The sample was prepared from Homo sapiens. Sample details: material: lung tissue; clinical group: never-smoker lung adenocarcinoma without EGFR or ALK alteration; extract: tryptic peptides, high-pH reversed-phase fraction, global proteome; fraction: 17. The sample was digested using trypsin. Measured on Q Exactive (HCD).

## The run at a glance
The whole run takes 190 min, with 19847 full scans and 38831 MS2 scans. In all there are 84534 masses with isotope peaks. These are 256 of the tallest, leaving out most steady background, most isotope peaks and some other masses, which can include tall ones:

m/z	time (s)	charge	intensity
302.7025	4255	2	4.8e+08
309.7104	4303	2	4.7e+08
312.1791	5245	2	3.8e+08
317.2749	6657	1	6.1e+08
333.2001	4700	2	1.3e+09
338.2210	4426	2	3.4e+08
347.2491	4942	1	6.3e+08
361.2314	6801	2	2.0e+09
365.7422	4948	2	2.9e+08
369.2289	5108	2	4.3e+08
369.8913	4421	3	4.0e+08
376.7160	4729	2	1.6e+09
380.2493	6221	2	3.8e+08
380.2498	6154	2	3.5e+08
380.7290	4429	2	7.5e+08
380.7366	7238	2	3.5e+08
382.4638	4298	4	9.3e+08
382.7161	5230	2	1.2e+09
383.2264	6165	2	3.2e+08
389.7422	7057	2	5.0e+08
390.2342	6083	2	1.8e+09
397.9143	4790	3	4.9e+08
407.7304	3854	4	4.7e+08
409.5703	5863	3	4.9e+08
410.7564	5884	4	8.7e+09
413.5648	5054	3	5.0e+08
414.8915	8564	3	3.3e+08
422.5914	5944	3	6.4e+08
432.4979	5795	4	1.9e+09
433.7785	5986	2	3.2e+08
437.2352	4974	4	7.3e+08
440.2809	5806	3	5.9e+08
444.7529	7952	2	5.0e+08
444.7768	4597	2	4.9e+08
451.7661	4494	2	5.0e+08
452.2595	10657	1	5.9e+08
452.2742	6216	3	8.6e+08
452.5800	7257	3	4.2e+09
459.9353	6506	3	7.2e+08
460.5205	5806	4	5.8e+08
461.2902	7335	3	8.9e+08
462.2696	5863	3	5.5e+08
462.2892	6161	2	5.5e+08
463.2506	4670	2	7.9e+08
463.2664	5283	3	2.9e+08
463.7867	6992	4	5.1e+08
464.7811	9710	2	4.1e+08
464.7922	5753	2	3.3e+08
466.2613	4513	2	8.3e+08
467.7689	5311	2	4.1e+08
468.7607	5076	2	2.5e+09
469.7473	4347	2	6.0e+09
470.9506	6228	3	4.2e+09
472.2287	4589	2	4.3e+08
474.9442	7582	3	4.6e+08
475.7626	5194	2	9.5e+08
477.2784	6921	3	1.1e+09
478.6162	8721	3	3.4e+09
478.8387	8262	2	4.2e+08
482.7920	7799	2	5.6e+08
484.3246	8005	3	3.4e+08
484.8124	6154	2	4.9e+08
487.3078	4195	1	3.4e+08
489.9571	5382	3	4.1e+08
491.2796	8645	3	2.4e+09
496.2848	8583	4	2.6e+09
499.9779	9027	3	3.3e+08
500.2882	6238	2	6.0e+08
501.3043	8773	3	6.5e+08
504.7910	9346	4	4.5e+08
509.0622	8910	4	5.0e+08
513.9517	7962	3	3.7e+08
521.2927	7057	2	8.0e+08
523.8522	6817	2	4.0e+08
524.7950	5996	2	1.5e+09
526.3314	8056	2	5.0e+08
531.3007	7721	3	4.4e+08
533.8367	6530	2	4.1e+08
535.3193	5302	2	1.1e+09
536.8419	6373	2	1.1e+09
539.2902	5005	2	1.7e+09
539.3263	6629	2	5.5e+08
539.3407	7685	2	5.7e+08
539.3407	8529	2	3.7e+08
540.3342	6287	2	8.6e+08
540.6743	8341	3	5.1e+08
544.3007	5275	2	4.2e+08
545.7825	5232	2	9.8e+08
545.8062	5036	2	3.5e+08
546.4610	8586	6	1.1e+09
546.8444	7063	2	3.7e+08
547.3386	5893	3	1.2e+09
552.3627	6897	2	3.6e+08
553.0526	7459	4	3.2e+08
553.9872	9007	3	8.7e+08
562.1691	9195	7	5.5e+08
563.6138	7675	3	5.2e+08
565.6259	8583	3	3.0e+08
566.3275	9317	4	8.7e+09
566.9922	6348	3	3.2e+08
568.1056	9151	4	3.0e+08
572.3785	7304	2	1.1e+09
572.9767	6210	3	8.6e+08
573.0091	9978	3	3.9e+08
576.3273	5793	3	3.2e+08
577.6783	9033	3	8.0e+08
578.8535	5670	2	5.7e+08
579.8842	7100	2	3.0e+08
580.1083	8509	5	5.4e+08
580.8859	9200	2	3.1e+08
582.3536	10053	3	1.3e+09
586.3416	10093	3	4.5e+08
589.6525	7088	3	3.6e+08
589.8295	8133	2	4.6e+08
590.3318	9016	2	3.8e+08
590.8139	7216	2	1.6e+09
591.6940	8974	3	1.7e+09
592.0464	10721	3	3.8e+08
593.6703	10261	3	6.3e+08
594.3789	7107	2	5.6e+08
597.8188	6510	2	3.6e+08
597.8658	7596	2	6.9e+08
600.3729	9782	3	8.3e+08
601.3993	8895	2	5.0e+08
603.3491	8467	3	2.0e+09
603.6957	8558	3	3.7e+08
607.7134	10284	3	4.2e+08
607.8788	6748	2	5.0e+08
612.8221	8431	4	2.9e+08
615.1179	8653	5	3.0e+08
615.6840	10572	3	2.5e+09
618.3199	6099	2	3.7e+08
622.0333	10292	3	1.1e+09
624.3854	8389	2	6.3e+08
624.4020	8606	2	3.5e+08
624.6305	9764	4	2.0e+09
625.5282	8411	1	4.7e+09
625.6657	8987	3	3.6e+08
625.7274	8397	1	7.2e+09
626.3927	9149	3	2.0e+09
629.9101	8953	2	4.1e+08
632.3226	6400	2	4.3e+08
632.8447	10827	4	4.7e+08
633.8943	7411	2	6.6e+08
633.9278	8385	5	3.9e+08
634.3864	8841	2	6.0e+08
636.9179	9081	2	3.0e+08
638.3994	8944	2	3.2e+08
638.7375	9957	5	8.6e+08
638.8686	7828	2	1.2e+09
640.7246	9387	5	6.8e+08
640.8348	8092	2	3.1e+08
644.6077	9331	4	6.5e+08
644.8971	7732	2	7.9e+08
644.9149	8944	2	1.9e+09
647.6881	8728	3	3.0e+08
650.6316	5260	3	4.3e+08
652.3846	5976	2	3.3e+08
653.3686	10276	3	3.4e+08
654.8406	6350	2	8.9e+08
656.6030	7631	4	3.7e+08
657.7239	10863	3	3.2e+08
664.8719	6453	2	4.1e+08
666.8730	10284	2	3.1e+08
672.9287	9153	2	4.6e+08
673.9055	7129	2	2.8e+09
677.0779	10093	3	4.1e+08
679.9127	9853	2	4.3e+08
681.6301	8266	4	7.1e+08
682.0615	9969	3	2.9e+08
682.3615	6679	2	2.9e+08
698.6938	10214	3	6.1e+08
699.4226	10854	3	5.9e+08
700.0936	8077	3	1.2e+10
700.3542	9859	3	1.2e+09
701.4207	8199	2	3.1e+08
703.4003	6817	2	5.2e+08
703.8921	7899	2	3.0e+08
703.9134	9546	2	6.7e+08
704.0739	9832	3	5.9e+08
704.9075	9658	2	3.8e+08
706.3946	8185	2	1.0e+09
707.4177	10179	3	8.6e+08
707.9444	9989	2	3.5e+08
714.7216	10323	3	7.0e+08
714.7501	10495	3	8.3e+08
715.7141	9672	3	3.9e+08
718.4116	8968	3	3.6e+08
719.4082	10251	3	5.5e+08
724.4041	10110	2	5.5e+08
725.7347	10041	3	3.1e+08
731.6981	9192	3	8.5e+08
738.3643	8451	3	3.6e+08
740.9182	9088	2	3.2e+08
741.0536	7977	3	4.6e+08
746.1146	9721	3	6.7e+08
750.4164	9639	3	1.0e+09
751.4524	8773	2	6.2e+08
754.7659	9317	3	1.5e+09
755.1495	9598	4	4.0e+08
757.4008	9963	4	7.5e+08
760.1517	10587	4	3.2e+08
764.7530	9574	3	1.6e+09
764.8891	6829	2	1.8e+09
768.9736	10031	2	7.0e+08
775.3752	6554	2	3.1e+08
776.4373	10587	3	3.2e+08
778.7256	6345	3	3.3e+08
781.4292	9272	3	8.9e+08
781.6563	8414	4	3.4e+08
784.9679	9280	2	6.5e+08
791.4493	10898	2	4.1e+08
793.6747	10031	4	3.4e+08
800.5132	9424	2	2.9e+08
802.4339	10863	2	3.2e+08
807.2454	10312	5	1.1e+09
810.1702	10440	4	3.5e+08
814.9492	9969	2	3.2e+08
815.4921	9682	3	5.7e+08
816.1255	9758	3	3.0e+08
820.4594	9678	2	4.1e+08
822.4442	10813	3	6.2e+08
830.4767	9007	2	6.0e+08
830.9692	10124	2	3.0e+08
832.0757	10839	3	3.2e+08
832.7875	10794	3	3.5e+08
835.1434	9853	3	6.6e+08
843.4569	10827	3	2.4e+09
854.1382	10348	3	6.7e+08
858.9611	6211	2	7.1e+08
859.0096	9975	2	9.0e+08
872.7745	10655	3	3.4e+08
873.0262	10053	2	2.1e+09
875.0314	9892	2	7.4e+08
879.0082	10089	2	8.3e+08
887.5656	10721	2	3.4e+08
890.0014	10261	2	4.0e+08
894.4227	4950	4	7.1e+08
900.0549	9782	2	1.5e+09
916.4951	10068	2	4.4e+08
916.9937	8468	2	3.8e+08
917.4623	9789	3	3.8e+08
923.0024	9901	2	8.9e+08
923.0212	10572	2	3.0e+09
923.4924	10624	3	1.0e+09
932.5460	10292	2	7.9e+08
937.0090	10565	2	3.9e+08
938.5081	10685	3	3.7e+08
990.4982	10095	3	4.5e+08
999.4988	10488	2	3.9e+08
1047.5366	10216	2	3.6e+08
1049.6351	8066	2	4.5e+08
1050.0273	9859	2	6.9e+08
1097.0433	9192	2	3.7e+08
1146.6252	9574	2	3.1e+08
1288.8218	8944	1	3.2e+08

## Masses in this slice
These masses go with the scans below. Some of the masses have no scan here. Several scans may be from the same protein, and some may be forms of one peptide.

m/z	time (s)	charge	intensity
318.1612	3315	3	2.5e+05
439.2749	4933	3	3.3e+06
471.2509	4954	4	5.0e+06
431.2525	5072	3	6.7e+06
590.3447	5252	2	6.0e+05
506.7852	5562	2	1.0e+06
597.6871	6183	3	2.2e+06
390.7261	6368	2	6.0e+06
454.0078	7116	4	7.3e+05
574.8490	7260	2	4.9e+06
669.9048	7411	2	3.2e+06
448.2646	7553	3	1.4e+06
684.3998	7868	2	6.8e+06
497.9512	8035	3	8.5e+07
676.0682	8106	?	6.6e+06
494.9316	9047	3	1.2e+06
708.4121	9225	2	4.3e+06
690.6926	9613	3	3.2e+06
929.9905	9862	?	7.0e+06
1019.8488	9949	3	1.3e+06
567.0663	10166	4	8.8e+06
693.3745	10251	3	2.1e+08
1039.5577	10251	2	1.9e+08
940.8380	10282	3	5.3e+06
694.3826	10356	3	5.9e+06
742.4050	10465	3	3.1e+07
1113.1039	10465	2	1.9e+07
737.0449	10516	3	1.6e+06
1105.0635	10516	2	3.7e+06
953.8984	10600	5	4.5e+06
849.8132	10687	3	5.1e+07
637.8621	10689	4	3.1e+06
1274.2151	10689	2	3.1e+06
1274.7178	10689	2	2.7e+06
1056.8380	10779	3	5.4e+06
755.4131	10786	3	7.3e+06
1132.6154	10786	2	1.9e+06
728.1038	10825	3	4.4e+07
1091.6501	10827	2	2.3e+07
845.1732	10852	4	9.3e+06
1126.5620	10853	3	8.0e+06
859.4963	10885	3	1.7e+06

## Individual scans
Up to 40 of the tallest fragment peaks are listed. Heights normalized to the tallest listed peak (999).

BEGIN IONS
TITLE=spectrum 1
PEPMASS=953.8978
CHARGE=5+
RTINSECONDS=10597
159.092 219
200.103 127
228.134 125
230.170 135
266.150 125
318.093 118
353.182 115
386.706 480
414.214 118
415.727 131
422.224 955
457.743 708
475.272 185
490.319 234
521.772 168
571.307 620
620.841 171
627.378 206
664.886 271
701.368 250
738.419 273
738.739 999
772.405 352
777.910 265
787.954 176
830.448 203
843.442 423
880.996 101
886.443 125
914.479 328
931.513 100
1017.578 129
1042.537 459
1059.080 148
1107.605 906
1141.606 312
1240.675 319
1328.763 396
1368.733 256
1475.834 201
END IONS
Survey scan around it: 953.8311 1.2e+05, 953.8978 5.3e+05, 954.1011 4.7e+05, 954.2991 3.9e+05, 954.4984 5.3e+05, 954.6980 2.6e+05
Proposed peptide: [TMT6plex]-GSTPEAAAQVVQWVSFADSDIVPPASTWVFPTLGIM[Oxidation]HHNK[TMT6plex] - 0.90
Protein: Elongation factor 1-gamma (EEF1G, P26641)
Explained peaks: 1042.537 (b9); 843.442 (b7); 1328.763 (y10-CH4SO); 772.405 (b6); 914.479 (b8); 1240.675 (b11); 1141.606 (b10); 1368.733 (b12); 701.368 (b5); 490.319 (y2); 159.092 (immonium W); 627.378 (y3); 1475.834 (y11-CH4SO); 475.272 (b3); 230.170 (intact tag); 1017.578 (y7-CH4SO); 266.150 (PPA internal); 318.093 (DSD internal); 414.214 (VQW internal); 353.182 (PPAS internal)

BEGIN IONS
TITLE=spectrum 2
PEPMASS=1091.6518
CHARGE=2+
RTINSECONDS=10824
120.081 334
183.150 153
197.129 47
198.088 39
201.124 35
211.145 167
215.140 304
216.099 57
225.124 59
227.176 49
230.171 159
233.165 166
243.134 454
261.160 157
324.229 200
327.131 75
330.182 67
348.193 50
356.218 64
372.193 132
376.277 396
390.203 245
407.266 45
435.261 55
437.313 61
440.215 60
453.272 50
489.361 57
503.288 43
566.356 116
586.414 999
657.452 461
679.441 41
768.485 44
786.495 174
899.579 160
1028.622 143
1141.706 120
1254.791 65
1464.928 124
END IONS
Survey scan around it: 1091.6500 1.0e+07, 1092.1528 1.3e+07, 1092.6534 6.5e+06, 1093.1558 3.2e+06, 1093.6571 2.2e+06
Proposed peptide: EIFLSQPILLELEAPLK[TMT6plex] - 0.99
Protein: Serine/threonine-protein phosphatase PP1-alpha catalytic subunit (PPP1CA, P62136) (or a close relative)
Explained peaks: 586.414 (y3); 657.452 (y4); 243.134 (b2); 376.277 (y1); 120.081 (immonium F); 215.140 (a2); 390.203 (b3); 324.229 (PIL internal); 786.495 (y5); 211.145 (PI internal); 233.165 (IF-CO internal); 899.579 (y6); 230.171 (intact tag); 261.160 (IF internal); 183.150 (PI-CO internal); 1028.622 (y7); 372.193 (b3-H2O); 1464.928 (y11); 1141.706 (y8); 566.356 (PILLE internal); 330.182 (FLS-H2O internal); 1254.791 (y9); 356.218 (LLE internal); 437.313 (PILL internal); 225.124 (b2-H2O); 489.361 (y2); 216.099 (SQ internal); 348.193 (FLS internal); 227.176 (IL internal); 768.485 (y5-H2O); 503.288 (b4); 679.441 (PILLEL internal); 198.088 (SQ-H2O internal); 201.124 (LS internal)

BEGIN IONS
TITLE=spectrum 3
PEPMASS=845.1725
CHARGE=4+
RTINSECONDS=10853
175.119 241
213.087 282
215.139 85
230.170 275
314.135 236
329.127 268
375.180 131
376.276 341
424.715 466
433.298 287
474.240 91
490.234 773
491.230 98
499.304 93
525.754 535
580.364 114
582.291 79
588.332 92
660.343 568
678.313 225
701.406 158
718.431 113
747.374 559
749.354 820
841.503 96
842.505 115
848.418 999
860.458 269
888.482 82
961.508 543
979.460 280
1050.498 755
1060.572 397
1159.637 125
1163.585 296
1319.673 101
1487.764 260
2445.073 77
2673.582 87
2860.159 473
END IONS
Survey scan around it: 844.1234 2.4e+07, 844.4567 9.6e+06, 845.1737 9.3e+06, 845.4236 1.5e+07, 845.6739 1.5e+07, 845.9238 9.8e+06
Proposed peptide: [TMT6plex]-MGMEAVMALLEATPDTPAC[Carbamidomethyl]VVTLSGNQSVR - 0.99
Protein: ATP-dependent 6-phosphofructokinase, liver type (PFKL, P17858)
Explained peaks: 848.418 (b6); 749.354 (b5); 1050.498 (b8); 660.343 (y6); 747.374 (y7); 961.508 (y9); 1060.572 (y10); 1163.585 (b9); 213.087 (PD internal); 979.460 (b7); 230.170 (intact tag); 860.458 (y8); 329.127 (PAC[Carbamidomethyl] internal); 1487.764 (y14); 175.119 (y1); 314.135 (TPD internal); 678.313 (b4); 1159.637 (y11); 1319.673 (y12); 215.139 (TL internal)

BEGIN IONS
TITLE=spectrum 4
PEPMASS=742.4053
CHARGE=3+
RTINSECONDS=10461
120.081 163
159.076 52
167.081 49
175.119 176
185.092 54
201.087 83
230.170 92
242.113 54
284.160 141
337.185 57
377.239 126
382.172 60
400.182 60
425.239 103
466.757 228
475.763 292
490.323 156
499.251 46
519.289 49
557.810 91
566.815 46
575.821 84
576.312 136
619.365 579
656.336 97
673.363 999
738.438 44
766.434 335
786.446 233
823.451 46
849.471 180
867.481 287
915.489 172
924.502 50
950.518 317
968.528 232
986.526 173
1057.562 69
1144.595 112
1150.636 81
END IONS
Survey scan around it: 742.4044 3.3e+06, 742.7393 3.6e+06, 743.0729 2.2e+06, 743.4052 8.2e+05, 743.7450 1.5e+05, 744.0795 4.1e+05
Proposed peptide: [TMT6plex]-FLEFTTLSAAELPGSSAVR - 0.99
Protein: Raftlin (RFTN1, Q14699)
Explained peaks: 673.363 (y7); 619.365 (b3); 766.434 (b4); 950.518 (b6-H2O); 867.481 (b5); 786.446 (y8); 968.528 (b6); 849.471 (b5-H2O); 175.119 (y1); 986.526 (y10); 915.489 (y9); 120.081 (immonium F); 490.323 (b2); 576.312 (y6); 377.239 (b1); 1144.595 (y12); 656.336 (y7-NH3); 230.170 (intact tag); 201.087 (AE internal); 1150.636 (b8-H2O); 1057.562 (y11); 400.182 (PGSSA internal); 337.185 (y7 2+); 242.113 (PGS internal); 159.076 (SA internal); 519.289 (y5); 499.251 (PGSSAV internal); 738.438 (a4)

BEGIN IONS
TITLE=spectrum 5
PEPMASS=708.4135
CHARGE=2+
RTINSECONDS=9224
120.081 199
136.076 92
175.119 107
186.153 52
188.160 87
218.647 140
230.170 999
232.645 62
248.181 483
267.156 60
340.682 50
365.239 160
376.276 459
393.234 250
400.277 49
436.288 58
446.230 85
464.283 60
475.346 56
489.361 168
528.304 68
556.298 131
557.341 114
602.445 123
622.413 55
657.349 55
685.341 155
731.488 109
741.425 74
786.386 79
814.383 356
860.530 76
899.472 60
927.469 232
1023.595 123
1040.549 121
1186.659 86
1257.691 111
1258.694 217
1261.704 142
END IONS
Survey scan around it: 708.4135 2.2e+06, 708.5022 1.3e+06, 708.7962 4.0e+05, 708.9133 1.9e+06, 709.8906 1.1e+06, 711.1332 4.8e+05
Proposed peptide: [TMT6plex]-YYEELLK[TMT6plex] - 0.99
Protein: Protein FAM91A1 (FAM91A1, Q658Y4)
Explained peaks: 230.170 (intact tag); 376.276 (y1); 814.383 (b4); 393.234 (b1); 927.469 (b5); 489.361 (y2); 365.239 (a1); 685.341 (b3); 556.298 (b2); 602.445 (y3); 1023.595 (y6); 1040.549 (b6); 731.488 (y4); 136.076 (immonium Y); 786.386 (a4); 860.530 (y5); 528.304 (a2); 899.472 (a5); 657.349 (a3)

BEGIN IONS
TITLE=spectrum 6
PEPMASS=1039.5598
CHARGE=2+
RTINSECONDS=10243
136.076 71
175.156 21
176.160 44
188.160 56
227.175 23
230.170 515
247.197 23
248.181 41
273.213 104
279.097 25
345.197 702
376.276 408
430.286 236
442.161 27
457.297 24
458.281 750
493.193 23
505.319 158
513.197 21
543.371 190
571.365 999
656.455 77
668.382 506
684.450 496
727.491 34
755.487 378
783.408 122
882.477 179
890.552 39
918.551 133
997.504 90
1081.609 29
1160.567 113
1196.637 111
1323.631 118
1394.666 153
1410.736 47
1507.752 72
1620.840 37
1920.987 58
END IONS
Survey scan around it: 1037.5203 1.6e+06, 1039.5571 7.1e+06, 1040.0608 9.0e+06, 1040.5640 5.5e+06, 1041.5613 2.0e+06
Proposed peptide: [TMT6plex]-DLLIAYYDVDYEK[TMT6plex] - 0.99
Protein: Protein disulfide-isomerase A3 (PDIA3, P30101)
Explained peaks: 571.365 (b3); 458.281 (b2); 345.197 (b1); 230.170 (intact tag); 668.382 (y3); 684.450 (b4); 376.276 (y1); 755.487 (b5); 430.286 (a2); 543.371 (a3); 882.477 (y5); 505.319 (y2); 1394.666 (y9); 918.551 (b6); 783.408 (y4); 1323.631 (y8); 1160.567 (y7); 1196.637 (b8); 997.504 (y6); 656.455 (a4); 1507.752 (y10); 136.076 (immonium Y); 1410.736 (b10); 890.552 (a6); 1620.840 (y11); 727.491 (a5); 1081.609 (b7); 442.161 (YYD internal); 279.097 (YD internal); 227.175 (LL internal); 493.193 (YDVD internal); 513.197 (AYYD internal)

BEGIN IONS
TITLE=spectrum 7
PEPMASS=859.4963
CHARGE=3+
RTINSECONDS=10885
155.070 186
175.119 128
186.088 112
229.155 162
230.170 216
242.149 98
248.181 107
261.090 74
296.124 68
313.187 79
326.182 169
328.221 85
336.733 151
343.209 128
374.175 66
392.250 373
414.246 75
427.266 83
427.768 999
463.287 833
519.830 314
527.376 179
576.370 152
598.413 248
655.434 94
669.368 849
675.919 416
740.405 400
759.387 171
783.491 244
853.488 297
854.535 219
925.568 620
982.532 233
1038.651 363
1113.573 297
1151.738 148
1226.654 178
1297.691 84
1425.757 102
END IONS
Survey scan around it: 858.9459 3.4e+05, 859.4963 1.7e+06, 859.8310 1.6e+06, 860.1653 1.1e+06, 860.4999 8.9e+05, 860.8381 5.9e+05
Proposed peptide: [TMT6plex]-ALLAGQAALLQALMELAPASAPAR - 0.99
Protein: Protein HGH1 homolog (HGH1, Q9BTY7)
Explained peaks: 669.368 (y7); 925.568 (b8); 740.405 (y8); 1038.651 (b9); 853.488 (y9); 1113.573 (y11); 598.413 (b4); 783.491 (b6); 982.532 (y10); 854.535 (b7); 230.170 (intact tag); 527.376 (b3); 1226.654 (y12); 326.182 (y3-NH3); 1151.738 (b10); 343.209 (y3); 175.119 (y1); 186.088 (GQ internal); 1425.757 (y14); 242.149 (LQ internal); 655.434 (b5); 1297.691 (y13); 313.187 (LQA internal); 414.246 (y4); 261.090 (ME internal); 374.175 (LME internal)

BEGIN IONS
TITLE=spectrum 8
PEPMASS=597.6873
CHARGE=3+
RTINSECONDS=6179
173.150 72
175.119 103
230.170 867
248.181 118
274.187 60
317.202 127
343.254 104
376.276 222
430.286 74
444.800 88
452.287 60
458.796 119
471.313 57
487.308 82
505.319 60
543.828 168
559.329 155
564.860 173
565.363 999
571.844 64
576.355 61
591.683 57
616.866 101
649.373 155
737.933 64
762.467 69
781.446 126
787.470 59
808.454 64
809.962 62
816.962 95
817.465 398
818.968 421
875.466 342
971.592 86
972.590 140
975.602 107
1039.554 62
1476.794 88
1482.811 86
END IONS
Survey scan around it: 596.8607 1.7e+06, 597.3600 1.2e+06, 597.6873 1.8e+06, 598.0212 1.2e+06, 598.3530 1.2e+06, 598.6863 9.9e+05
Proposed peptide: [TMT6plex]-SLEK[TMT6plex]PEGSEK[TMT6plex] - 0.99
Protein: PHD finger protein 3 (PHF3, Q92576)
Explained peaks: 230.170 (intact tag); 875.466 (y6); 376.276 (y1); 559.329 (b3); 649.373 (y4); 317.202 (b1); 458.796 (b4 2+); 616.866 (y7 2+); 487.308 (y2-H2O); 430.286 (b2); 737.933 (y9 2+); 571.844 (b6 2+); 505.319 (y2); 591.683 (prec-H2O 3+)

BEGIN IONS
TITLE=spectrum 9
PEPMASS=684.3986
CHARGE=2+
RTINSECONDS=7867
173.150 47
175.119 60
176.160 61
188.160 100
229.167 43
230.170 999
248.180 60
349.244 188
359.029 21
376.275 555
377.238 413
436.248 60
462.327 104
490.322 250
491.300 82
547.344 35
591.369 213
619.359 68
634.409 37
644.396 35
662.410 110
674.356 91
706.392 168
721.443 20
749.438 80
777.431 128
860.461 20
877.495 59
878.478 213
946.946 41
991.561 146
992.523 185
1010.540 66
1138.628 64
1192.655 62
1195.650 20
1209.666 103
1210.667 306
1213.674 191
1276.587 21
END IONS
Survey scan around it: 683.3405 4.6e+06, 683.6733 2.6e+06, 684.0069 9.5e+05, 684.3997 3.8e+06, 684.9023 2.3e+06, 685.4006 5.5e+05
Proposed peptide: [TMT6plex]-FLTASQDK[TMT6plex] - 0.99
Protein: Mixed lineage kinase domain-like protein (MLKL, Q8NB16)
Explained peaks: 230.170 (intact tag); 376.275 (y1); 377.238 (b1); 490.322 (b2); 591.369 (b3); 878.478 (y6); 349.244 (a1); 992.523 (b7); 706.392 (y4); 991.561 (y7); 777.431 (y5); 662.410 (b4); 462.327 (a2); 491.300 (y2); 749.438 (b5); 619.359 (y3); 877.495 (b6); 634.409 (a4); 644.396 (b4-H2O); 721.443 (a5)

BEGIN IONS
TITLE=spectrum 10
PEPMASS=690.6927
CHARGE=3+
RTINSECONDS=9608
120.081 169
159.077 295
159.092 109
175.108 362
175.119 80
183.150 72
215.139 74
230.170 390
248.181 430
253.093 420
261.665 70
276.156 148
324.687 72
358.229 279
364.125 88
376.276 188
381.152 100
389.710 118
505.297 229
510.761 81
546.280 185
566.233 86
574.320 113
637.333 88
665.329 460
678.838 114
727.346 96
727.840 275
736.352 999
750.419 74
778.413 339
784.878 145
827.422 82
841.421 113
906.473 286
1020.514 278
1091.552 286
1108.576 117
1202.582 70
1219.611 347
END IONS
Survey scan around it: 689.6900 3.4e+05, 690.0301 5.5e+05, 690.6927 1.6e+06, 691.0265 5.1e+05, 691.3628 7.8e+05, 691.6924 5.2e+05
Proposed peptide: [TMT6plex]-QFC[Carbamidomethyl]LQNAQHDPLLTGV - 0.99
Protein: Guanine nucleotide-binding protein G(I)/G(S)/G(O) subunit gamma-5B (GNG5B, A0A804HLA8) (or a close relative)
Explained peaks: 736.352 (b10 2+); 665.329 (b3); 253.093 (HD internal); 230.170 (intact tag); 175.108 (y2); 1219.611 (b8); 778.413 (b4); 159.077 (TG internal); 1091.552 (b7); 906.473 (b5); 358.229 (b1); 1020.514 (b6); 727.840 (b10-NH3 2+); 505.297 (b2); 120.081 (immonium F); 276.156 (y3); 784.878 (b11 2+); 678.838 (b9 2+); 841.421 (b12 2+); 381.152 (QHD internal); 727.346 (b10-H2O 2+); 637.333 (a3); 215.139 (LT internal); 750.419 (a4); 1202.582 (b8-NH3)

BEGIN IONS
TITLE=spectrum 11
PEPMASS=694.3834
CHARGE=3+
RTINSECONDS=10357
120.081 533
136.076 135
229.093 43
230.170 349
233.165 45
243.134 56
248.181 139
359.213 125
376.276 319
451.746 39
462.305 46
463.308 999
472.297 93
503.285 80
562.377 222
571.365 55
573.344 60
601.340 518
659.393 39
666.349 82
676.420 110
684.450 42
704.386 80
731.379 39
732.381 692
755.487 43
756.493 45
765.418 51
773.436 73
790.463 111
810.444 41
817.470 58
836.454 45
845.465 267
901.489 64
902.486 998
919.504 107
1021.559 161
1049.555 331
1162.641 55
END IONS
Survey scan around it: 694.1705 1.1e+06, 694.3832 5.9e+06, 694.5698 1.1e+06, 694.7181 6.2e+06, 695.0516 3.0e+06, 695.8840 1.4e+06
Proposed peptide: [TMT6plex]-ELEMIGFIENNVSK[TMT6plex] - 0.99
Protein: Pachytene checkpoint protein 2 homolog (TRIP13, Q15645)
Explained peaks: 463.308 (y2); 902.486 (b6); 732.381 (b4); 120.081 (immonium F); 601.340 (b3); 230.170 (intact tag); 1049.555 (b7); 376.276 (y1); 845.465 (b5); 562.377 (y3); 1021.559 (a7); 359.213 (b1); 790.463 (y5); 676.420 (y4); 919.504 (y6); 472.297 (b2); 704.386 (a4); 773.436 (y5-NH3); 901.489 (y6-H2O); 573.344 (a3); 817.470 (a5); 243.134 (LE internal); 1162.641 (b8); 229.093 (NN internal); 659.393 (y4-NH3); 451.746 (y6-NH3 2+)

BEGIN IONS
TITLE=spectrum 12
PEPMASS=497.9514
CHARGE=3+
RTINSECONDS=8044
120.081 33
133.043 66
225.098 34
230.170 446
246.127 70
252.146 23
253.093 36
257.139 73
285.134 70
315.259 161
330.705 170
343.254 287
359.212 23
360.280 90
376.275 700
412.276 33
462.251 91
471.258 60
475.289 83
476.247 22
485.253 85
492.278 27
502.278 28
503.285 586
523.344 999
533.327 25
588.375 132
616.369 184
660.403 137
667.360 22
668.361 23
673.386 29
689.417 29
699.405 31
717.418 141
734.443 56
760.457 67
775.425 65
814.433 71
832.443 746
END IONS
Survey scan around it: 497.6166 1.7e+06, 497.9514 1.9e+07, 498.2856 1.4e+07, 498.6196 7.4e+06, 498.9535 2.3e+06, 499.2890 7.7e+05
Proposed peptide: unknown

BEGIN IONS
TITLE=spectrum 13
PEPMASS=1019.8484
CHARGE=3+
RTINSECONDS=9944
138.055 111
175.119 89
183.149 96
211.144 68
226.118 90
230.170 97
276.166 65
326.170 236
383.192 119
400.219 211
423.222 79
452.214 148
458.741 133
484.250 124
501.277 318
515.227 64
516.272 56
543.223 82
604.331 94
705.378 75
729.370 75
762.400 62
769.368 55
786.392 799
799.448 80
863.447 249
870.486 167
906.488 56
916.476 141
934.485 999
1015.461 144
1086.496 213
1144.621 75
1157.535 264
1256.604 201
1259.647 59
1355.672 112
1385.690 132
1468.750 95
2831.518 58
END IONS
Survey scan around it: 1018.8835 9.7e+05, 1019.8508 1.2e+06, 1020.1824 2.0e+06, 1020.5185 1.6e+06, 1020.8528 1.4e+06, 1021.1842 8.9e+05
Proposed peptide: [TMT6plex]-NM[Oxidation]ITGTAPLDGC[Carbamidomethyl]ILVVAANDGPMPQTR - 0.99
Protein: Elongation factor Tu, mitochondrial (TUFM, P49411)
Explained peaks: 934.485 (b7); 786.392 (y7); 501.277 (y4); 1157.535 (y11); 863.447 (b6); 326.170 (PLD internal); 1086.496 (y10); 1256.604 (y12); 870.486 (b7-CH4SO); 1015.461 (y9); 916.476 (b7-H2O); 484.250 (y4-NH3); 383.192 (PLDG internal); 1355.672 (y13); 230.170 (intact tag); 183.149 (PL-CO internal); 1468.750 (y14); 604.331 (b3); 226.118 (PQ internal); 175.119 (y1); 543.223 (PLDGC[Carbamidomethyl] internal); 799.448 (b6-CH4SO); 729.370 (y6); 1144.621 (b9); 705.378 (b4); 211.144 (PL internal); 276.166 (y2); 762.400 (b5); 1259.647 (b10); 906.488 (a7); 769.368 (y7-NH3)

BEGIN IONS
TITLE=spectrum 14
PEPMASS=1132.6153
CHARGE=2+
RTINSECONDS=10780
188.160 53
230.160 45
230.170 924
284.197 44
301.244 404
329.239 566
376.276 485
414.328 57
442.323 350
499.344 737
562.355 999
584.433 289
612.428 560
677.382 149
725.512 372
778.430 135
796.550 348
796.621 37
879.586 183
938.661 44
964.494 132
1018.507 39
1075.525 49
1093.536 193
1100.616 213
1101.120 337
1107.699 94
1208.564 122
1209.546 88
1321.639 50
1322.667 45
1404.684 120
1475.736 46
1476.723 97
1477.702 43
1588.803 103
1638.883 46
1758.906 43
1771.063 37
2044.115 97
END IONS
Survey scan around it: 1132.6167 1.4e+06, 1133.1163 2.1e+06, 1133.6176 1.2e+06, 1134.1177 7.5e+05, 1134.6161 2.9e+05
Proposed peptide: [TMT6plex]-VLGILAM[Oxidation]IDEGETDWK[TMT6plex] - 0.99
Protein: Inorganic pyrophosphatase (PPA1, Q15181)
Explained peaks: 562.355 (y2); 230.170 (intact tag); 499.344 (b3); 329.239 (b1); 612.428 (b4); 376.276 (y1); 301.244 (a1); 725.512 (b5); 442.323 (b2); 796.550 (b6); 1101.120 (prec-CH4SO 2+ M+1); 584.433 (a4); 1100.616 (prec-CH4SO 2+); 1093.536 (y7); 879.586 (b7-CH4SO); 677.382 (y3); 778.430 (y4); 964.494 (y6); 1208.564 (y8); 1404.684 (y10-CH4SO); 1588.803 (y12-CH4SO); 1107.699 (b9-CH4SO); 414.328 (a2); 1321.639 (y9); 1075.525 (y7-H2O); 1638.883 (b14-CH4SO); 284.197 (LGI internal); 1758.906 (y14-CH4SO)

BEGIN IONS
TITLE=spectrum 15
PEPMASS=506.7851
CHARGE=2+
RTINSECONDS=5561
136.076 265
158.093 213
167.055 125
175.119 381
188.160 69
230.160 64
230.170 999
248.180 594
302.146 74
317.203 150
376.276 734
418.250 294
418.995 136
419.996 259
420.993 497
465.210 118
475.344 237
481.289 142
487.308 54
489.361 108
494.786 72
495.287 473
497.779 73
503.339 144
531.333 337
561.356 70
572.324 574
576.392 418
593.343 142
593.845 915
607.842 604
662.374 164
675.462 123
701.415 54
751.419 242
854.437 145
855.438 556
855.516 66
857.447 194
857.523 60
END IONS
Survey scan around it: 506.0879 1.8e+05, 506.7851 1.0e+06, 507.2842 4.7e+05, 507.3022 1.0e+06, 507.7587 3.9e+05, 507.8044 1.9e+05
Proposed peptide: [TMT6plex]-STIYGSR - 0.95
Protein: Inactive tyrosine-protein kinase transmembrane receptor ROR1 (ROR1, Q01973)
Explained peaks: 230.170 (intact tag); 175.119 (y1); 531.333 (b3); 418.250 (b2); 136.076 (immonium Y); 751.419 (b5); 158.093 (y1-NH3); 317.203 (b1); 503.339 (a3); 465.210 (y4-NH3); 302.146 (y3-NH3); 497.779 (prec-H2O 2+)

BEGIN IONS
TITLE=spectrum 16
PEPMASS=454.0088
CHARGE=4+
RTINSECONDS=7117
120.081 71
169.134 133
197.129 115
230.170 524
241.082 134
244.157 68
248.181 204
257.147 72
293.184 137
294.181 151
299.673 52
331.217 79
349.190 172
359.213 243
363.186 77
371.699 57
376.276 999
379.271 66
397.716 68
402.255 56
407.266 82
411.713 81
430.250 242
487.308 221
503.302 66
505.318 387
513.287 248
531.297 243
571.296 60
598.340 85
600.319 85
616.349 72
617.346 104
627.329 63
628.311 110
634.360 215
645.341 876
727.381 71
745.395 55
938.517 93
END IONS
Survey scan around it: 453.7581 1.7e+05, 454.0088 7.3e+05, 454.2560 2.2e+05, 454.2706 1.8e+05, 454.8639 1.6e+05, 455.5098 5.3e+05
Proposed peptide: [TMT6plex]-EATNPPVIQEEK[TMT6plex] - 0.99
Protein: Protein disulfide-isomerase A3 (PDIA3, P30101)
Explained peaks: 376.276 (y1); 645.341 (b4); 230.170 (intact tag); 505.318 (y2); 513.287 (b3-H2O); 531.297 (b3); 359.213 (b1); 430.250 (b2); 487.308 (y2-H2O); 634.360 (y3); 294.181 (PPV internal); 169.134 (PV-CO internal); 197.129 (PV internal); 628.311 (b4-NH3); 617.346 (a4); 938.517 (b7); 407.266 (PPVI internal); 331.217 (a1); 616.349 (y3-H2O); 244.157 (y2-H2O 2+); 503.302 (a3); 627.329 (b4-H2O); 402.255 (a2); 745.395 (y4-NH3)

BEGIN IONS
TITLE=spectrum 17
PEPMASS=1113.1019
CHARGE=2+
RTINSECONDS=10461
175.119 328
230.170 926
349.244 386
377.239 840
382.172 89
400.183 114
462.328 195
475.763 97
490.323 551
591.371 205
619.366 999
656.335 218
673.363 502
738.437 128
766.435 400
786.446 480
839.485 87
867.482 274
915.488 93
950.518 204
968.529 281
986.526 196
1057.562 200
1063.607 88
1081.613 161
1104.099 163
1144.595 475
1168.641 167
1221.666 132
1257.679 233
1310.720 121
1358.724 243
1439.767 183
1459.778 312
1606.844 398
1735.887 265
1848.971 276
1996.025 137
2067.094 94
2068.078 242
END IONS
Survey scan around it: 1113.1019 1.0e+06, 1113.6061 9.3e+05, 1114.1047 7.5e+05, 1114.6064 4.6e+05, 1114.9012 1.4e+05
The same neutral mass as scan 4, in a different charge state and at about the same time. Shared peaks include scan 4's b6, y1, y7, y8, y9, y10, y11 and y12.
Proposed peptide: [TMT6plex]-FLEFTTLSAAELPGSSAVR - 0.99
Protein: Raftlin (RFTN1, Q14699)
Explained peaks: 619.366 (b3); 230.170 (intact tag); 377.239 (b1); 490.323 (b2); 673.363 (y7); 786.446 (y8); 1144.595 (y12); 766.435 (b4); 1606.844 (y16); 349.244 (a1); 175.119 (y1); 1459.778 (y15); 968.529 (b6); 1848.971 (y18); 867.482 (b5); 1735.887 (y17); 1358.724 (y14); 1257.679 (y13); 656.335 (y7-NH3); 591.371 (a3); 950.518 (b6-H2O); 1057.562 (y11); 986.526 (y10); 462.328 (a2); 1439.767 (b11); 1168.641 (b8); 1104.099 (prec-H2O 2+); 1081.613 (b7); 1221.666 (b9-H2O); 738.437 (a4); 1310.720 (b10); 400.183 (PGSSA internal); 915.488 (y9); 1063.607 (b7-H2O); 839.485 (a5)

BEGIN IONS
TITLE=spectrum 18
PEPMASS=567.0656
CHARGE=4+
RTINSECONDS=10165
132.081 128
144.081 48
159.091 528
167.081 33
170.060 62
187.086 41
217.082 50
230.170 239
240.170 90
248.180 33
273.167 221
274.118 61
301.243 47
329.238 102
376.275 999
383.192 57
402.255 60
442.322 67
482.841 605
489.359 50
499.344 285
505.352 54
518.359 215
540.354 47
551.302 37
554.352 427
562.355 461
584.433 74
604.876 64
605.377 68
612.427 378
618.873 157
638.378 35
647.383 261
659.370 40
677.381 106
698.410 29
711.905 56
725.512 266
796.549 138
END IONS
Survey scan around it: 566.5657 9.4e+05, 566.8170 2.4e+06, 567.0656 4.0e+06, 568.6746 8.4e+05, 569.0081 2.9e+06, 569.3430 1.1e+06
Proposed peptide: [TMT6plex]-VLGILAM[Oxidation]IDEGETDWK[TMT6plex] picked at isotope +1 - 0.90
Protein: Inorganic pyrophosphatase (PPA1, Q15181)
Explained peaks: 376.275 (y1); 159.091 (immonium W); 562.355 (y2); 612.427 (b4); 499.344 (b3); 725.512 (b5); 230.170 (intact tag); 273.167 (y2-NH3 2+); 796.549 (b6); 677.381 (y3); 329.238 (b1); 584.433 (a4); 442.322 (b2); 217.082 (TD internal); 301.243 (a1); 659.370 (y3-H2O)

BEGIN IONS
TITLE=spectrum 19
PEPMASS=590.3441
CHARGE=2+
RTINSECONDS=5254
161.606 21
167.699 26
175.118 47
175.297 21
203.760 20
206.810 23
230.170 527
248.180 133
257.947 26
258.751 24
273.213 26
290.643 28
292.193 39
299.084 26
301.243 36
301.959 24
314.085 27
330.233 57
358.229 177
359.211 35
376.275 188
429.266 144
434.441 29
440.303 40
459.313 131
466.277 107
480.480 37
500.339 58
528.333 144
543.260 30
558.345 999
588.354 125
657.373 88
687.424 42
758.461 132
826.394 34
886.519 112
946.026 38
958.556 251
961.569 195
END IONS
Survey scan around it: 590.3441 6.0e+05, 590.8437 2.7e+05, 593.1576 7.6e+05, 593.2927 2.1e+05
Proposed peptide: unknown

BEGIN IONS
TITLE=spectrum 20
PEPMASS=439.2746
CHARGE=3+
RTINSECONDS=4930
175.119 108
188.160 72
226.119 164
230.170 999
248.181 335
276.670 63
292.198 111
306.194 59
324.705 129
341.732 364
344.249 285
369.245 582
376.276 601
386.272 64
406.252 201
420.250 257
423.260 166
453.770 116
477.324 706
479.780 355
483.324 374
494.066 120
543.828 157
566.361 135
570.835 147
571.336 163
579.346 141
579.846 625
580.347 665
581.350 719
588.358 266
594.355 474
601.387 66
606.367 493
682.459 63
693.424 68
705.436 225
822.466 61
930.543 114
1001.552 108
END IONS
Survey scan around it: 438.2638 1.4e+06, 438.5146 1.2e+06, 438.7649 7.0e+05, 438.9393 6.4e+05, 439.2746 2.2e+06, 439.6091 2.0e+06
Proposed peptide: [TMT6plex]-RPQVETK[TMT6plex] - 0.99
Protein: Raftlin (RFTN1, Q14699) (or a close relative)
Explained peaks: 230.170 (intact tag); 477.324 (y2); 376.276 (y1); 606.367 (y3); 594.355 (b3-NH3); 483.324 (b2); 588.358 (y3-H2O); 420.250 (b5 2+); 705.436 (y4); 930.543 (y6); 693.424 (b4-NH3); 386.272 (b1); 822.466 (b5-NH3); 306.194 (b3 2+)

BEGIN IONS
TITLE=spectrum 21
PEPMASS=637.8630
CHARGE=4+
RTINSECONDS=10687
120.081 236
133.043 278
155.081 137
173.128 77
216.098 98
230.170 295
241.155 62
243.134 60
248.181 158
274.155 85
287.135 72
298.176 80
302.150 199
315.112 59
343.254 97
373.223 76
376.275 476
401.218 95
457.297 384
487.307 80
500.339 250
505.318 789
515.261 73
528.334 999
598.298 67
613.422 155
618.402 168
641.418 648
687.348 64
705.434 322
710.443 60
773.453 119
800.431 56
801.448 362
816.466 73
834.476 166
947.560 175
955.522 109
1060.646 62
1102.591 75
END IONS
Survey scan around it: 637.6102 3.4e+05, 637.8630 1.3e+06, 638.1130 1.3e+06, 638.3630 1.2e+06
Proposed peptide: [TMT6plex]-LNAIC[Carbamidomethyl]PGFVNTAILESIEK[TMT6plex] picked at isotope +1 - 0.98
Protein: 15-hydroxyprostaglandin dehydrogenase [NAD(+)] (HPGD, P15428)
Explained peaks: 528.334 (b3); 505.318 (y2); 641.418 (b4); 376.275 (y1); 457.297 (b2); 801.448 (b5); 705.434 (y4); 230.170 (intact tag); 133.043 (immonium C(cam)); 500.339 (a3); 120.081 (immonium F); 302.150 (PGF internal); 947.560 (y6); 618.402 (y3); 834.476 (y5); 613.422 (a4); 155.081 (PG internal); 773.453 (a5); 955.522 (b7); 216.098 (NT internal); 343.254 (b1); 401.218 (PGFV internal); 487.307 (y2-H2O); 1102.591 (b8); 816.466 (y5-H2O); 515.261 (PGFVN internal); 287.135 (NTA internal); 1060.646 (y7); 243.134 (LE internal); 315.112 (C[Carbamidomethyl]PG internal)

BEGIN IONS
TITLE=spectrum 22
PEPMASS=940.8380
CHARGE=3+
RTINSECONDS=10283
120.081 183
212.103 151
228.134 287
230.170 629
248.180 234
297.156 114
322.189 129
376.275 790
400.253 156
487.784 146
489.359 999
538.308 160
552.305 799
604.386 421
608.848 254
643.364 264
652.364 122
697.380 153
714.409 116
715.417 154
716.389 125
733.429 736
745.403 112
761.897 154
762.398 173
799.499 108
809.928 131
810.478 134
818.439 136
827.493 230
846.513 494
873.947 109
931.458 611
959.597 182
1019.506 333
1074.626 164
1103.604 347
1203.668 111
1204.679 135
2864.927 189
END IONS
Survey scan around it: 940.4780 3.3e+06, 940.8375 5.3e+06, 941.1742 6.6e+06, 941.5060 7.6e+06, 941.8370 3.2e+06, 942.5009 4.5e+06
Proposed peptide: [TMT6plex]-RQEAIFELSQGEEDLIEDLK[TMT6plex] - 0.99
Protein: Rho guanine nucleotide exchange factor 3 (ARHGEF3, Q9NR81)
Explained peaks: 489.359 (y2); 552.305 (b7 2+); 376.275 (y1); 733.429 (y4); 230.170 (intact tag); 931.458 (b14 2+); 846.513 (y5); 604.386 (y3); 1103.604 (b7); 608.848 (b8 2+); 827.493 (b5); 120.081 (immonium F); 959.597 (y6); 1074.626 (y7); 715.417 (y4-H2O); 697.380 (b4-NH3); 487.784 (b6 2+); 1204.679 (y8 M+1); 322.189 (b3 2+); 716.389 (b10 2+); 652.364 (b9 2+); 714.409 (b4); 1203.668 (y8); 873.947 (b13 2+); 799.499 (a5)

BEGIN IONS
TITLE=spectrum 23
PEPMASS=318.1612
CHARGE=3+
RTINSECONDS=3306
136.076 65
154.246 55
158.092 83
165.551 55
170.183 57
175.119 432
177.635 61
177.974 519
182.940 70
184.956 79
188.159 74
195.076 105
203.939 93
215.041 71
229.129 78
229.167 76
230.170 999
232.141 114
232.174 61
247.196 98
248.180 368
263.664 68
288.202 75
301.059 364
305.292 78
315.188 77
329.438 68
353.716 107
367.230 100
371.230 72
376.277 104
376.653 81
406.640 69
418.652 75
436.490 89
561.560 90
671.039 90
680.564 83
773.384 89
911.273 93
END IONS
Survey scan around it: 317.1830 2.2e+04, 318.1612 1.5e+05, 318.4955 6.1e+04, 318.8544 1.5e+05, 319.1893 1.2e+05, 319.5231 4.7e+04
Proposed peptide: unidentified

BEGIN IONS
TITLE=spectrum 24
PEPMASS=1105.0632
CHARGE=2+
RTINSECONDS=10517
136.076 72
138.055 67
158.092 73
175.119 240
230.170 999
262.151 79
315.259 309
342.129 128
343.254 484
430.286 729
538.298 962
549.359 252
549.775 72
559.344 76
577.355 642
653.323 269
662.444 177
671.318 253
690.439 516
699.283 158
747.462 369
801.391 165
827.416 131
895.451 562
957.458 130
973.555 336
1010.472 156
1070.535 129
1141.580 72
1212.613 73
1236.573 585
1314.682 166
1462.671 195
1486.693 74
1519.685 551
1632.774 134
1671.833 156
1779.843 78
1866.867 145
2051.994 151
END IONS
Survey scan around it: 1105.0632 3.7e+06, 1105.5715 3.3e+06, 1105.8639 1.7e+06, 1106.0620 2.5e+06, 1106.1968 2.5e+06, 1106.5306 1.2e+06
Proposed peptide: [TMT6plex]-LSFLGPEPEDLEDLYSR - 0.99
Protein: 26S proteasome regulatory subunit 6B (PSMC4, P43686)
Explained peaks: 230.170 (intact tag); 538.298 (y4); 430.286 (b2); 577.355 (b3); 1236.573 (y10); 895.451 (y7); 1519.685 (y13); 690.439 (b4); 343.254 (b1); 747.462 (b5); 973.555 (b7); 315.259 (a1); 653.323 (y5); 549.359 (a3); 175.119 (y1); 1462.671 (y12); 662.444 (a4); 1314.682 (b10); 699.283 (PEDLED internal); 1010.472 (y8); 1671.833 (b13); 1866.867 (y16); 1632.774 (y14); 342.129 (PED internal); 262.151 (y2); 1779.843 (y15); 559.344 (b3-H2O); 158.092 (y1-NH3); 136.076 (immonium Y)

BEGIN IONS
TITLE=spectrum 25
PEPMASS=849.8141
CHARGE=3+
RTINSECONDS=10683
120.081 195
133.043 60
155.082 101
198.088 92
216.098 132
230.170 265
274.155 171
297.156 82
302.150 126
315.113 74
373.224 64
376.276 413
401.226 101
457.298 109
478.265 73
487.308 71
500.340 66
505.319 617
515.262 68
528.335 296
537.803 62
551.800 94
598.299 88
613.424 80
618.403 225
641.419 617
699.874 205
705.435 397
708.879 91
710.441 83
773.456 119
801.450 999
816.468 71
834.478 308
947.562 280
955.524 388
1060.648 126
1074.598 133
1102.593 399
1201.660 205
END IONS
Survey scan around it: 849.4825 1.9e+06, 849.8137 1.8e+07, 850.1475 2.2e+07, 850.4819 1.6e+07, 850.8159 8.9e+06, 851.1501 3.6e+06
Proposed peptide: [TMT6plex]-LNAIC[Carbamidomethyl]PGFVNTAILESIEK[TMT6plex] - 0.99
Protein: 15-hydroxyprostaglandin dehydrogenase [NAD(+)] (HPGD, P15428)
Explained peaks: 801.450 (b5); 505.319 (y2); 641.419 (b4); 376.276 (y1); 1102.593 (b8); 705.435 (y4); 955.524 (b7); 834.478 (y5); 528.335 (b3); 947.562 (y6); 230.170 (intact tag); 618.403 (y3); 1201.660 (b9); 120.081 (immonium F); 1074.598 (a8); 216.098 (NT internal); 1060.648 (y7); 302.150 (PGF internal); 773.456 (a5); 457.298 (b2); 155.082 (PG internal); 198.088 (NT-H2O internal); 613.424 (a4); 315.113 (C[Carbamidomethyl]PG internal); 816.468 (y5-H2O); 487.308 (y2-H2O); 515.262 (PGFVN internal); 500.340 (a3); 133.043 (immonium C(cam))

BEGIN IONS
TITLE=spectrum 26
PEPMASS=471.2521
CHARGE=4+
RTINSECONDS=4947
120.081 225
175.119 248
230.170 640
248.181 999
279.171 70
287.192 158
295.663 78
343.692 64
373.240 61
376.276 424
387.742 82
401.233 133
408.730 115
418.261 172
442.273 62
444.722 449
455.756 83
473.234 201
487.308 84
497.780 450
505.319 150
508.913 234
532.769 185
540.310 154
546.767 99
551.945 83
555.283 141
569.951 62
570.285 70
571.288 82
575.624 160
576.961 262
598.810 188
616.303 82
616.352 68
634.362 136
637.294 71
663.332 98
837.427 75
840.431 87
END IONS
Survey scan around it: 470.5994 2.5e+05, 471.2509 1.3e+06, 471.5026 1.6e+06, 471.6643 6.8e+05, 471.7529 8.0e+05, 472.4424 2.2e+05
Proposed peptide: [TMT6plex]-GNRESDGFREEK[TMT6plex] - 0.99
Protein: Bcl-2-associated transcription factor 1 (BCLAF1, Q9NYF8)
Explained peaks: 230.170 (intact tag); 497.780 (y6 2+); 444.722 (b6 2+); 376.276 (y1); 120.081 (immonium F); 473.234 (b7 2+); 598.810 (y8 2+); 287.192 (b1); 540.310 (b3-NH3); 505.319 (y2); 634.362 (y3); 401.233 (b2); 546.767 (b8 2+); 663.332 (y9 2+); 487.308 (y2-H2O); 616.303 (b9-NH3 2+); 279.171 (b3 2+); 616.352 (y3-H2O); 343.692 (b4 2+); 373.240 (a2)

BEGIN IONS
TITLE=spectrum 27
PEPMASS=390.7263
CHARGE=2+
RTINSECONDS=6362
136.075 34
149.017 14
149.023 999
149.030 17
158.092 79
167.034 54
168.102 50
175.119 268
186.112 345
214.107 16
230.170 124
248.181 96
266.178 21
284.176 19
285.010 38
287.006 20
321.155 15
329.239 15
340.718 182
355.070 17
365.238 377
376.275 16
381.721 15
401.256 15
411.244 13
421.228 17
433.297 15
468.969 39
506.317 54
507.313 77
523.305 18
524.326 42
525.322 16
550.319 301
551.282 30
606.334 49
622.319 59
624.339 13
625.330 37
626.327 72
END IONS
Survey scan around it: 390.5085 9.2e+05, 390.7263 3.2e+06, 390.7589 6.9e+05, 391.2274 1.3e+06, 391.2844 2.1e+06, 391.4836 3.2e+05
Proposed peptide: unknown

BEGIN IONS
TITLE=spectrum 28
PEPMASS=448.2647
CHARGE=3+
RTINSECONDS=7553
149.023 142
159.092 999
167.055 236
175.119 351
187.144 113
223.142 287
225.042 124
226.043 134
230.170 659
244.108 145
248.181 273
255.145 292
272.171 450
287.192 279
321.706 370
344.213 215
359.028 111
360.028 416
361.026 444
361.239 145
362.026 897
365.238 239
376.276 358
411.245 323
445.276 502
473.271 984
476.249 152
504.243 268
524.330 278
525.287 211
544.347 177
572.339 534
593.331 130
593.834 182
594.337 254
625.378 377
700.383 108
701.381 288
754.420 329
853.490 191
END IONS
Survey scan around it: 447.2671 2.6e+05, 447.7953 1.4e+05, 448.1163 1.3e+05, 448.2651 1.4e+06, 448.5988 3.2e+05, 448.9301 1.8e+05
Proposed peptide: [TMT6plex]-GWVETLRPR - 0.99
Protein: Protein Wnt-3a (WNT3A, P56704)
Explained peaks: 159.092 (immonium W); 473.271 (b2); 230.170 (intact tag); 572.339 (b3); 445.276 (a2); 272.171 (y2); 625.378 (y5-NH3); 321.706 (y5 2+); 175.119 (y1); 754.420 (y6-NH3); 411.245 (y3-NH3); 255.145 (y2-NH3); 701.381 (b4); 287.192 (b1); 524.330 (y4-NH3); 853.490 (y7-NH3); 544.347 (a3)

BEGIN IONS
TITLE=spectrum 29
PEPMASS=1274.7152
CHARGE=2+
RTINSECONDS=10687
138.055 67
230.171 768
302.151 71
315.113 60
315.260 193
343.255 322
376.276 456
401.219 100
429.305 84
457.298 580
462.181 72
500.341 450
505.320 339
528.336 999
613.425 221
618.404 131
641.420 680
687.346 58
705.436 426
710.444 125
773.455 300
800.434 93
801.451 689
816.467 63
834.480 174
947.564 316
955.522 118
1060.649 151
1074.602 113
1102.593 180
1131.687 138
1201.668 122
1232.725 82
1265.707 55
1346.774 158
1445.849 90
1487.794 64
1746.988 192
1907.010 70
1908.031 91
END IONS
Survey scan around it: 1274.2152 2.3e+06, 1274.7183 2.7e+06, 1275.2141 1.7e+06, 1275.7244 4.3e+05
Proposed peptide: [TMT6plex]-LNAIC[Carbamidomethyl]PGFVNTAILESIEK[TMT6plex] picked at isotope +1 - 0.99
Protein: 15-hydroxyprostaglandin dehydrogenase [NAD(+)] (HPGD, P15428)
Explained peaks: 528.336 (b3); 230.171 (intact tag); 801.451 (b5); 641.420 (b4); 457.298 (b2); 376.276 (y1); 500.341 (a3); 705.436 (y4); 505.320 (y2); 343.255 (b1); 947.564 (y6); 773.455 (a5); 613.425 (a4); 315.260 (a1); 1746.988 (y14); 1102.593 (b8); 834.480 (y5); 1346.774 (y10); 1060.649 (y7); 1131.687 (y8); 618.404 (y3); 1201.668 (b9); 955.522 (b7); 1074.602 (a8); 401.219 (PGFV internal); 1445.849 (y11); 429.305 (a2); 1232.725 (y9); 462.181 (C[Carbamidomethyl]PGF internal); 302.151 (PGF internal); 1907.010 (y15); 1487.794 (b12); 816.467 (y5-H2O); 315.113 (C[Carbamidomethyl]PG internal); 1265.707 (prec-NH3 2+)

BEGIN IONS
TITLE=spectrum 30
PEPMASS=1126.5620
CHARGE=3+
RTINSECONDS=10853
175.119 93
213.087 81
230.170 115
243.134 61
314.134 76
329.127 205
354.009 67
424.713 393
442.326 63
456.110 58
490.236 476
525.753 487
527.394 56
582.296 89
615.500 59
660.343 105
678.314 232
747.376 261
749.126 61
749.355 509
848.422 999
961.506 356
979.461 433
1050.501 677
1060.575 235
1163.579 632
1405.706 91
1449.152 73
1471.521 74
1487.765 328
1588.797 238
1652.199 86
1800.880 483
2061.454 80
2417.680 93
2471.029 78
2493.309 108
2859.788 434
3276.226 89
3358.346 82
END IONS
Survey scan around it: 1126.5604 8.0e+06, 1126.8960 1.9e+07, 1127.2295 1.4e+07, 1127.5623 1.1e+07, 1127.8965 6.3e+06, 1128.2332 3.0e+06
Same neutral mass as scan 3, in a different charge state and at about the same time. Recurring here: that scan's b8, b9, y1, y6, y7, y9, y10 and y14.
Proposed peptide: [TMT6plex]-MGMEAVMALLEATPDTPAC[Carbamidomethyl]VVTLSGNQSVR - 0.99
Protein: ATP-dependent 6-phosphofructokinase, liver type (PFKL, P17858)
Explained peaks: 848.422 (b6); 1050.501 (b8); 1163.579 (b9); 749.355 (b5); 1800.880 (y17); 979.461 (b7); 961.506 (y9); 1487.765 (y14); 747.376 (y7); 1588.797 (y15); 1060.575 (y10); 678.314 (b4); 329.127 (PAC[Carbamidomethyl] internal); 230.170 (intact tag); 660.343 (y6); 175.119 (y1); 1405.706 (b11); 213.087 (PD internal); 314.134 (TPD internal); 243.134 (LE internal)

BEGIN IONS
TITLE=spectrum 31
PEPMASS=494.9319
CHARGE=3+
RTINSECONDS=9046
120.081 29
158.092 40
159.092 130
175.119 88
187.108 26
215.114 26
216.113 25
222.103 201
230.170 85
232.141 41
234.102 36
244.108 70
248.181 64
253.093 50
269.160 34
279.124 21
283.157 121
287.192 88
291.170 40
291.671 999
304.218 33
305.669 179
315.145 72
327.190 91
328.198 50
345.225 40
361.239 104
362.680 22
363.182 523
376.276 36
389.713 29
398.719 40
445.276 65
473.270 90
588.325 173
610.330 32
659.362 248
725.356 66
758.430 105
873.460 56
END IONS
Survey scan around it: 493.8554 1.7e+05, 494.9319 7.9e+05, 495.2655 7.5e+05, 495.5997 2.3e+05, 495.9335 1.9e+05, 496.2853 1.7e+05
Proposed peptide: [TMT6plex]-GWHDVAGWLGR - 0.99
Protein: ATP-dependent 6-phosphofructokinase, liver type (PFKL, P17858)
Explained peaks: 363.182 (b4 2+); 659.362 (y6); 305.669 (b3 2+); 588.325 (y5); 159.092 (immonium W); 758.430 (y7); 473.270 (b2); 287.192 (b1); 175.119 (y1); 230.170 (intact tag); 315.145 (AGW internal); 244.108 (GW internal); 725.356 (b4); 445.276 (a2); 873.460 (y8); 328.198 (y3-NH3); 253.093 (HD internal); 232.141 (y2); 345.225 (y3); 158.092 (y1-NH3); 610.330 (b3); 215.114 (y2-NH3); 216.113 (GW-CO internal)

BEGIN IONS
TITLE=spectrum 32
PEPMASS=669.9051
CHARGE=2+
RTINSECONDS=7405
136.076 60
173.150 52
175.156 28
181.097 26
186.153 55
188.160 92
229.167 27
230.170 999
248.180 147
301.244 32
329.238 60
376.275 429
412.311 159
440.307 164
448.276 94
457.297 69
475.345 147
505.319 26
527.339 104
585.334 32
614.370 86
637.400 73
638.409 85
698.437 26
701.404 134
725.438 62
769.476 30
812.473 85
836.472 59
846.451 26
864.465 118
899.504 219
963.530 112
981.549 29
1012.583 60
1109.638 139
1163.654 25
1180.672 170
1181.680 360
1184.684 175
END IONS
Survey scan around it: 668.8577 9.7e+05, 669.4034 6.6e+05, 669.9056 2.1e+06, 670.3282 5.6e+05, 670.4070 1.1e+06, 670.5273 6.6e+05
Proposed peptide: [TMT6plex]-PISSSYVK[TMT6plex] - 0.99
Protein: ATP-dependent 6-phosphofructokinase, liver type (PFKL, P17858)
Explained peaks: 230.170 (intact tag); 376.275 (y1); 899.504 (y6); 440.307 (b2); 412.311 (a2); 475.345 (y2); 701.404 (b5); 864.465 (b6); 963.530 (b7); 527.339 (b3); 614.370 (b4); 812.473 (y5); 638.409 (y3); 725.438 (y4); 1012.583 (y7); 136.076 (immonium Y); 836.472 (a6); 846.451 (b6-H2O)

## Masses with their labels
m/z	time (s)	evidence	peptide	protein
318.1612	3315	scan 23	unknown	-
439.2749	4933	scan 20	[TMT6plex]-RPQVETK[TMT6plex]	RFTN1 (or a close relative)
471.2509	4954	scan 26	[TMT6plex]-GNRESDGFREEK[TMT6plex]	BCLAF1
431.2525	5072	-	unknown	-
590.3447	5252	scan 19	unknown	-
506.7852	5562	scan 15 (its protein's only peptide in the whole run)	[TMT6plex]-STIYGSR	ROR1 (rests on one peptide)
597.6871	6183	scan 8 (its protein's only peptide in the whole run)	[TMT6plex]-SLEK[TMT6plex]PEGSEK[TMT6plex]	PHF3 (rests on one peptide)
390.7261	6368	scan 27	unknown	-
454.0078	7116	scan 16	[TMT6plex]-EATNPPVIQEEK[TMT6plex]	PDIA3
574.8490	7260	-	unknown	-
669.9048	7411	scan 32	[TMT6plex]-PISSSYVK[TMT6plex]	PFKL
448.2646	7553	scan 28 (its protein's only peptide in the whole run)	[TMT6plex]-GWVETLRPR	WNT3A (rests on one peptide)
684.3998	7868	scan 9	[TMT6plex]-FLTASQDK[TMT6plex]	MLKL
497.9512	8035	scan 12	unknown	-
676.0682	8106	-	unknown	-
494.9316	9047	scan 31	[TMT6plex]-GWHDVAGWLGR	PFKL
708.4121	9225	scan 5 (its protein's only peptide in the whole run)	[TMT6plex]-YYEELLK[TMT6plex]	FAM91A1 (rests on one peptide)
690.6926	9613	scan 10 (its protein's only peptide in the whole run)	[TMT6plex]-QFC[Carbamidomethyl]LQNAQHDPLLTGV	GNG5B (or a close relative) (rests on one peptide)
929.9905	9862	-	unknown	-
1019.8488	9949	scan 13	[TMT6plex]-NM[Oxidation]ITGTAPLDGC[Carbamidomethyl]ILVVAANDGPMPQTR	TUFM
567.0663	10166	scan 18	[TMT6plex]-VLGILAM[Oxidation]IDEGETDWK[TMT6plex] picked at isotope +1	PPA1
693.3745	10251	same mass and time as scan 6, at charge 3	[TMT6plex]-DLLIAYYDVDYEK[TMT6plex]	PDIA3
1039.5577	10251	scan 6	[TMT6plex]-DLLIAYYDVDYEK[TMT6plex]	PDIA3
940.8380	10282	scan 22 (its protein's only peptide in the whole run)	[TMT6plex]-RQEAIFELSQGEEDLIEDLK[TMT6plex]	ARHGEF3 (rests on one peptide)
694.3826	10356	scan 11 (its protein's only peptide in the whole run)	[TMT6plex]-ELEMIGFIENNVSK[TMT6plex]	TRIP13 (rests on one peptide)
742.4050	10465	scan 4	[TMT6plex]-FLEFTTLSAAELPGSSAVR	RFTN1
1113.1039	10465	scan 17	[TMT6plex]-FLEFTTLSAAELPGSSAVR	RFTN1
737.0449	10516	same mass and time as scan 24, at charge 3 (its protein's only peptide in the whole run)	[TMT6plex]-LSFLGPEPEDLEDLYSR	PSMC4 (rests on one peptide)
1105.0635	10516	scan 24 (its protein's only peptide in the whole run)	[TMT6plex]-LSFLGPEPEDLEDLYSR	PSMC4 (rests on one peptide)
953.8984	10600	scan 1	[TMT6plex]-GSTPEAAAQVVQWVSFADSDIVPPASTWVFPTLGIM[Oxidation]HHNK[TMT6plex]	EEF1G
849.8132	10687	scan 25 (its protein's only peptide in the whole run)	[TMT6plex]-LNAIC[Carbamidomethyl]PGFVNTAILESIEK[TMT6plex]	HPGD (rests on one peptide)
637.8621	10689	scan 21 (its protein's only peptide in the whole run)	[TMT6plex]-LNAIC[Carbamidomethyl]PGFVNTAILESIEK[TMT6plex] picked at isotope +1	HPGD (rests on one peptide)
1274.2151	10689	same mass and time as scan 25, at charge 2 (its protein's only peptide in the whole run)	[TMT6plex]-LNAIC[Carbamidomethyl]PGFVNTAILESIEK[TMT6plex]	HPGD (rests on one peptide)
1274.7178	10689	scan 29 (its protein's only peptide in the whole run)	[TMT6plex]-LNAIC[Carbamidomethyl]PGFVNTAILESIEK[TMT6plex] picked at isotope +1	HPGD (rests on one peptide)
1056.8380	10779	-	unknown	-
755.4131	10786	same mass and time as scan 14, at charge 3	[TMT6plex]-VLGILAM[Oxidation]IDEGETDWK[TMT6plex]	PPA1
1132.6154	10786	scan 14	[TMT6plex]-VLGILAM[Oxidation]IDEGETDWK[TMT6plex]	PPA1
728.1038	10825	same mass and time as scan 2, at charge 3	EIFLSQPILLELEAPLK[TMT6plex]	PPP1CA (or a close relative)
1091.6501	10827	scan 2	EIFLSQPILLELEAPLK[TMT6plex]	PPP1CA (or a close relative)
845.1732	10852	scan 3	[TMT6plex]-MGMEAVMALLEATPDTPAC[Carbamidomethyl]VVTLSGNQSVR	PFKL
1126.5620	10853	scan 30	[TMT6plex]-MGMEAVMALLEATPDTPAC[Carbamidomethyl]VVTLSGNQSVR	PFKL
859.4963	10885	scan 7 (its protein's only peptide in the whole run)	[TMT6plex]-ALLAGQAALLQALMELAPASAPAR	HGH1 (rests on one peptide)

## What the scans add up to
- Scans 3, 30, 31 and 32: 3 peptides of ATP-dependent 6-phosphofructokinase, liver type (PFKL, P17858). These scans cover residues 273-280, 316-345 and 451-461 of its 780 residues.
- Scans 4, 17 and 20: 2 peptides of Raftlin (RFTN1, Q14699). These scans cover residues 25-31 and 40-58 of its 578 residues. 1 of the peptides could also come from a close relative.
- Scans 6 and 16: 2 peptides of Protein disulfide-isomerase A3 (PDIA3, P30101). These scans cover residues 259-271 and 483-494 of its 505 residues.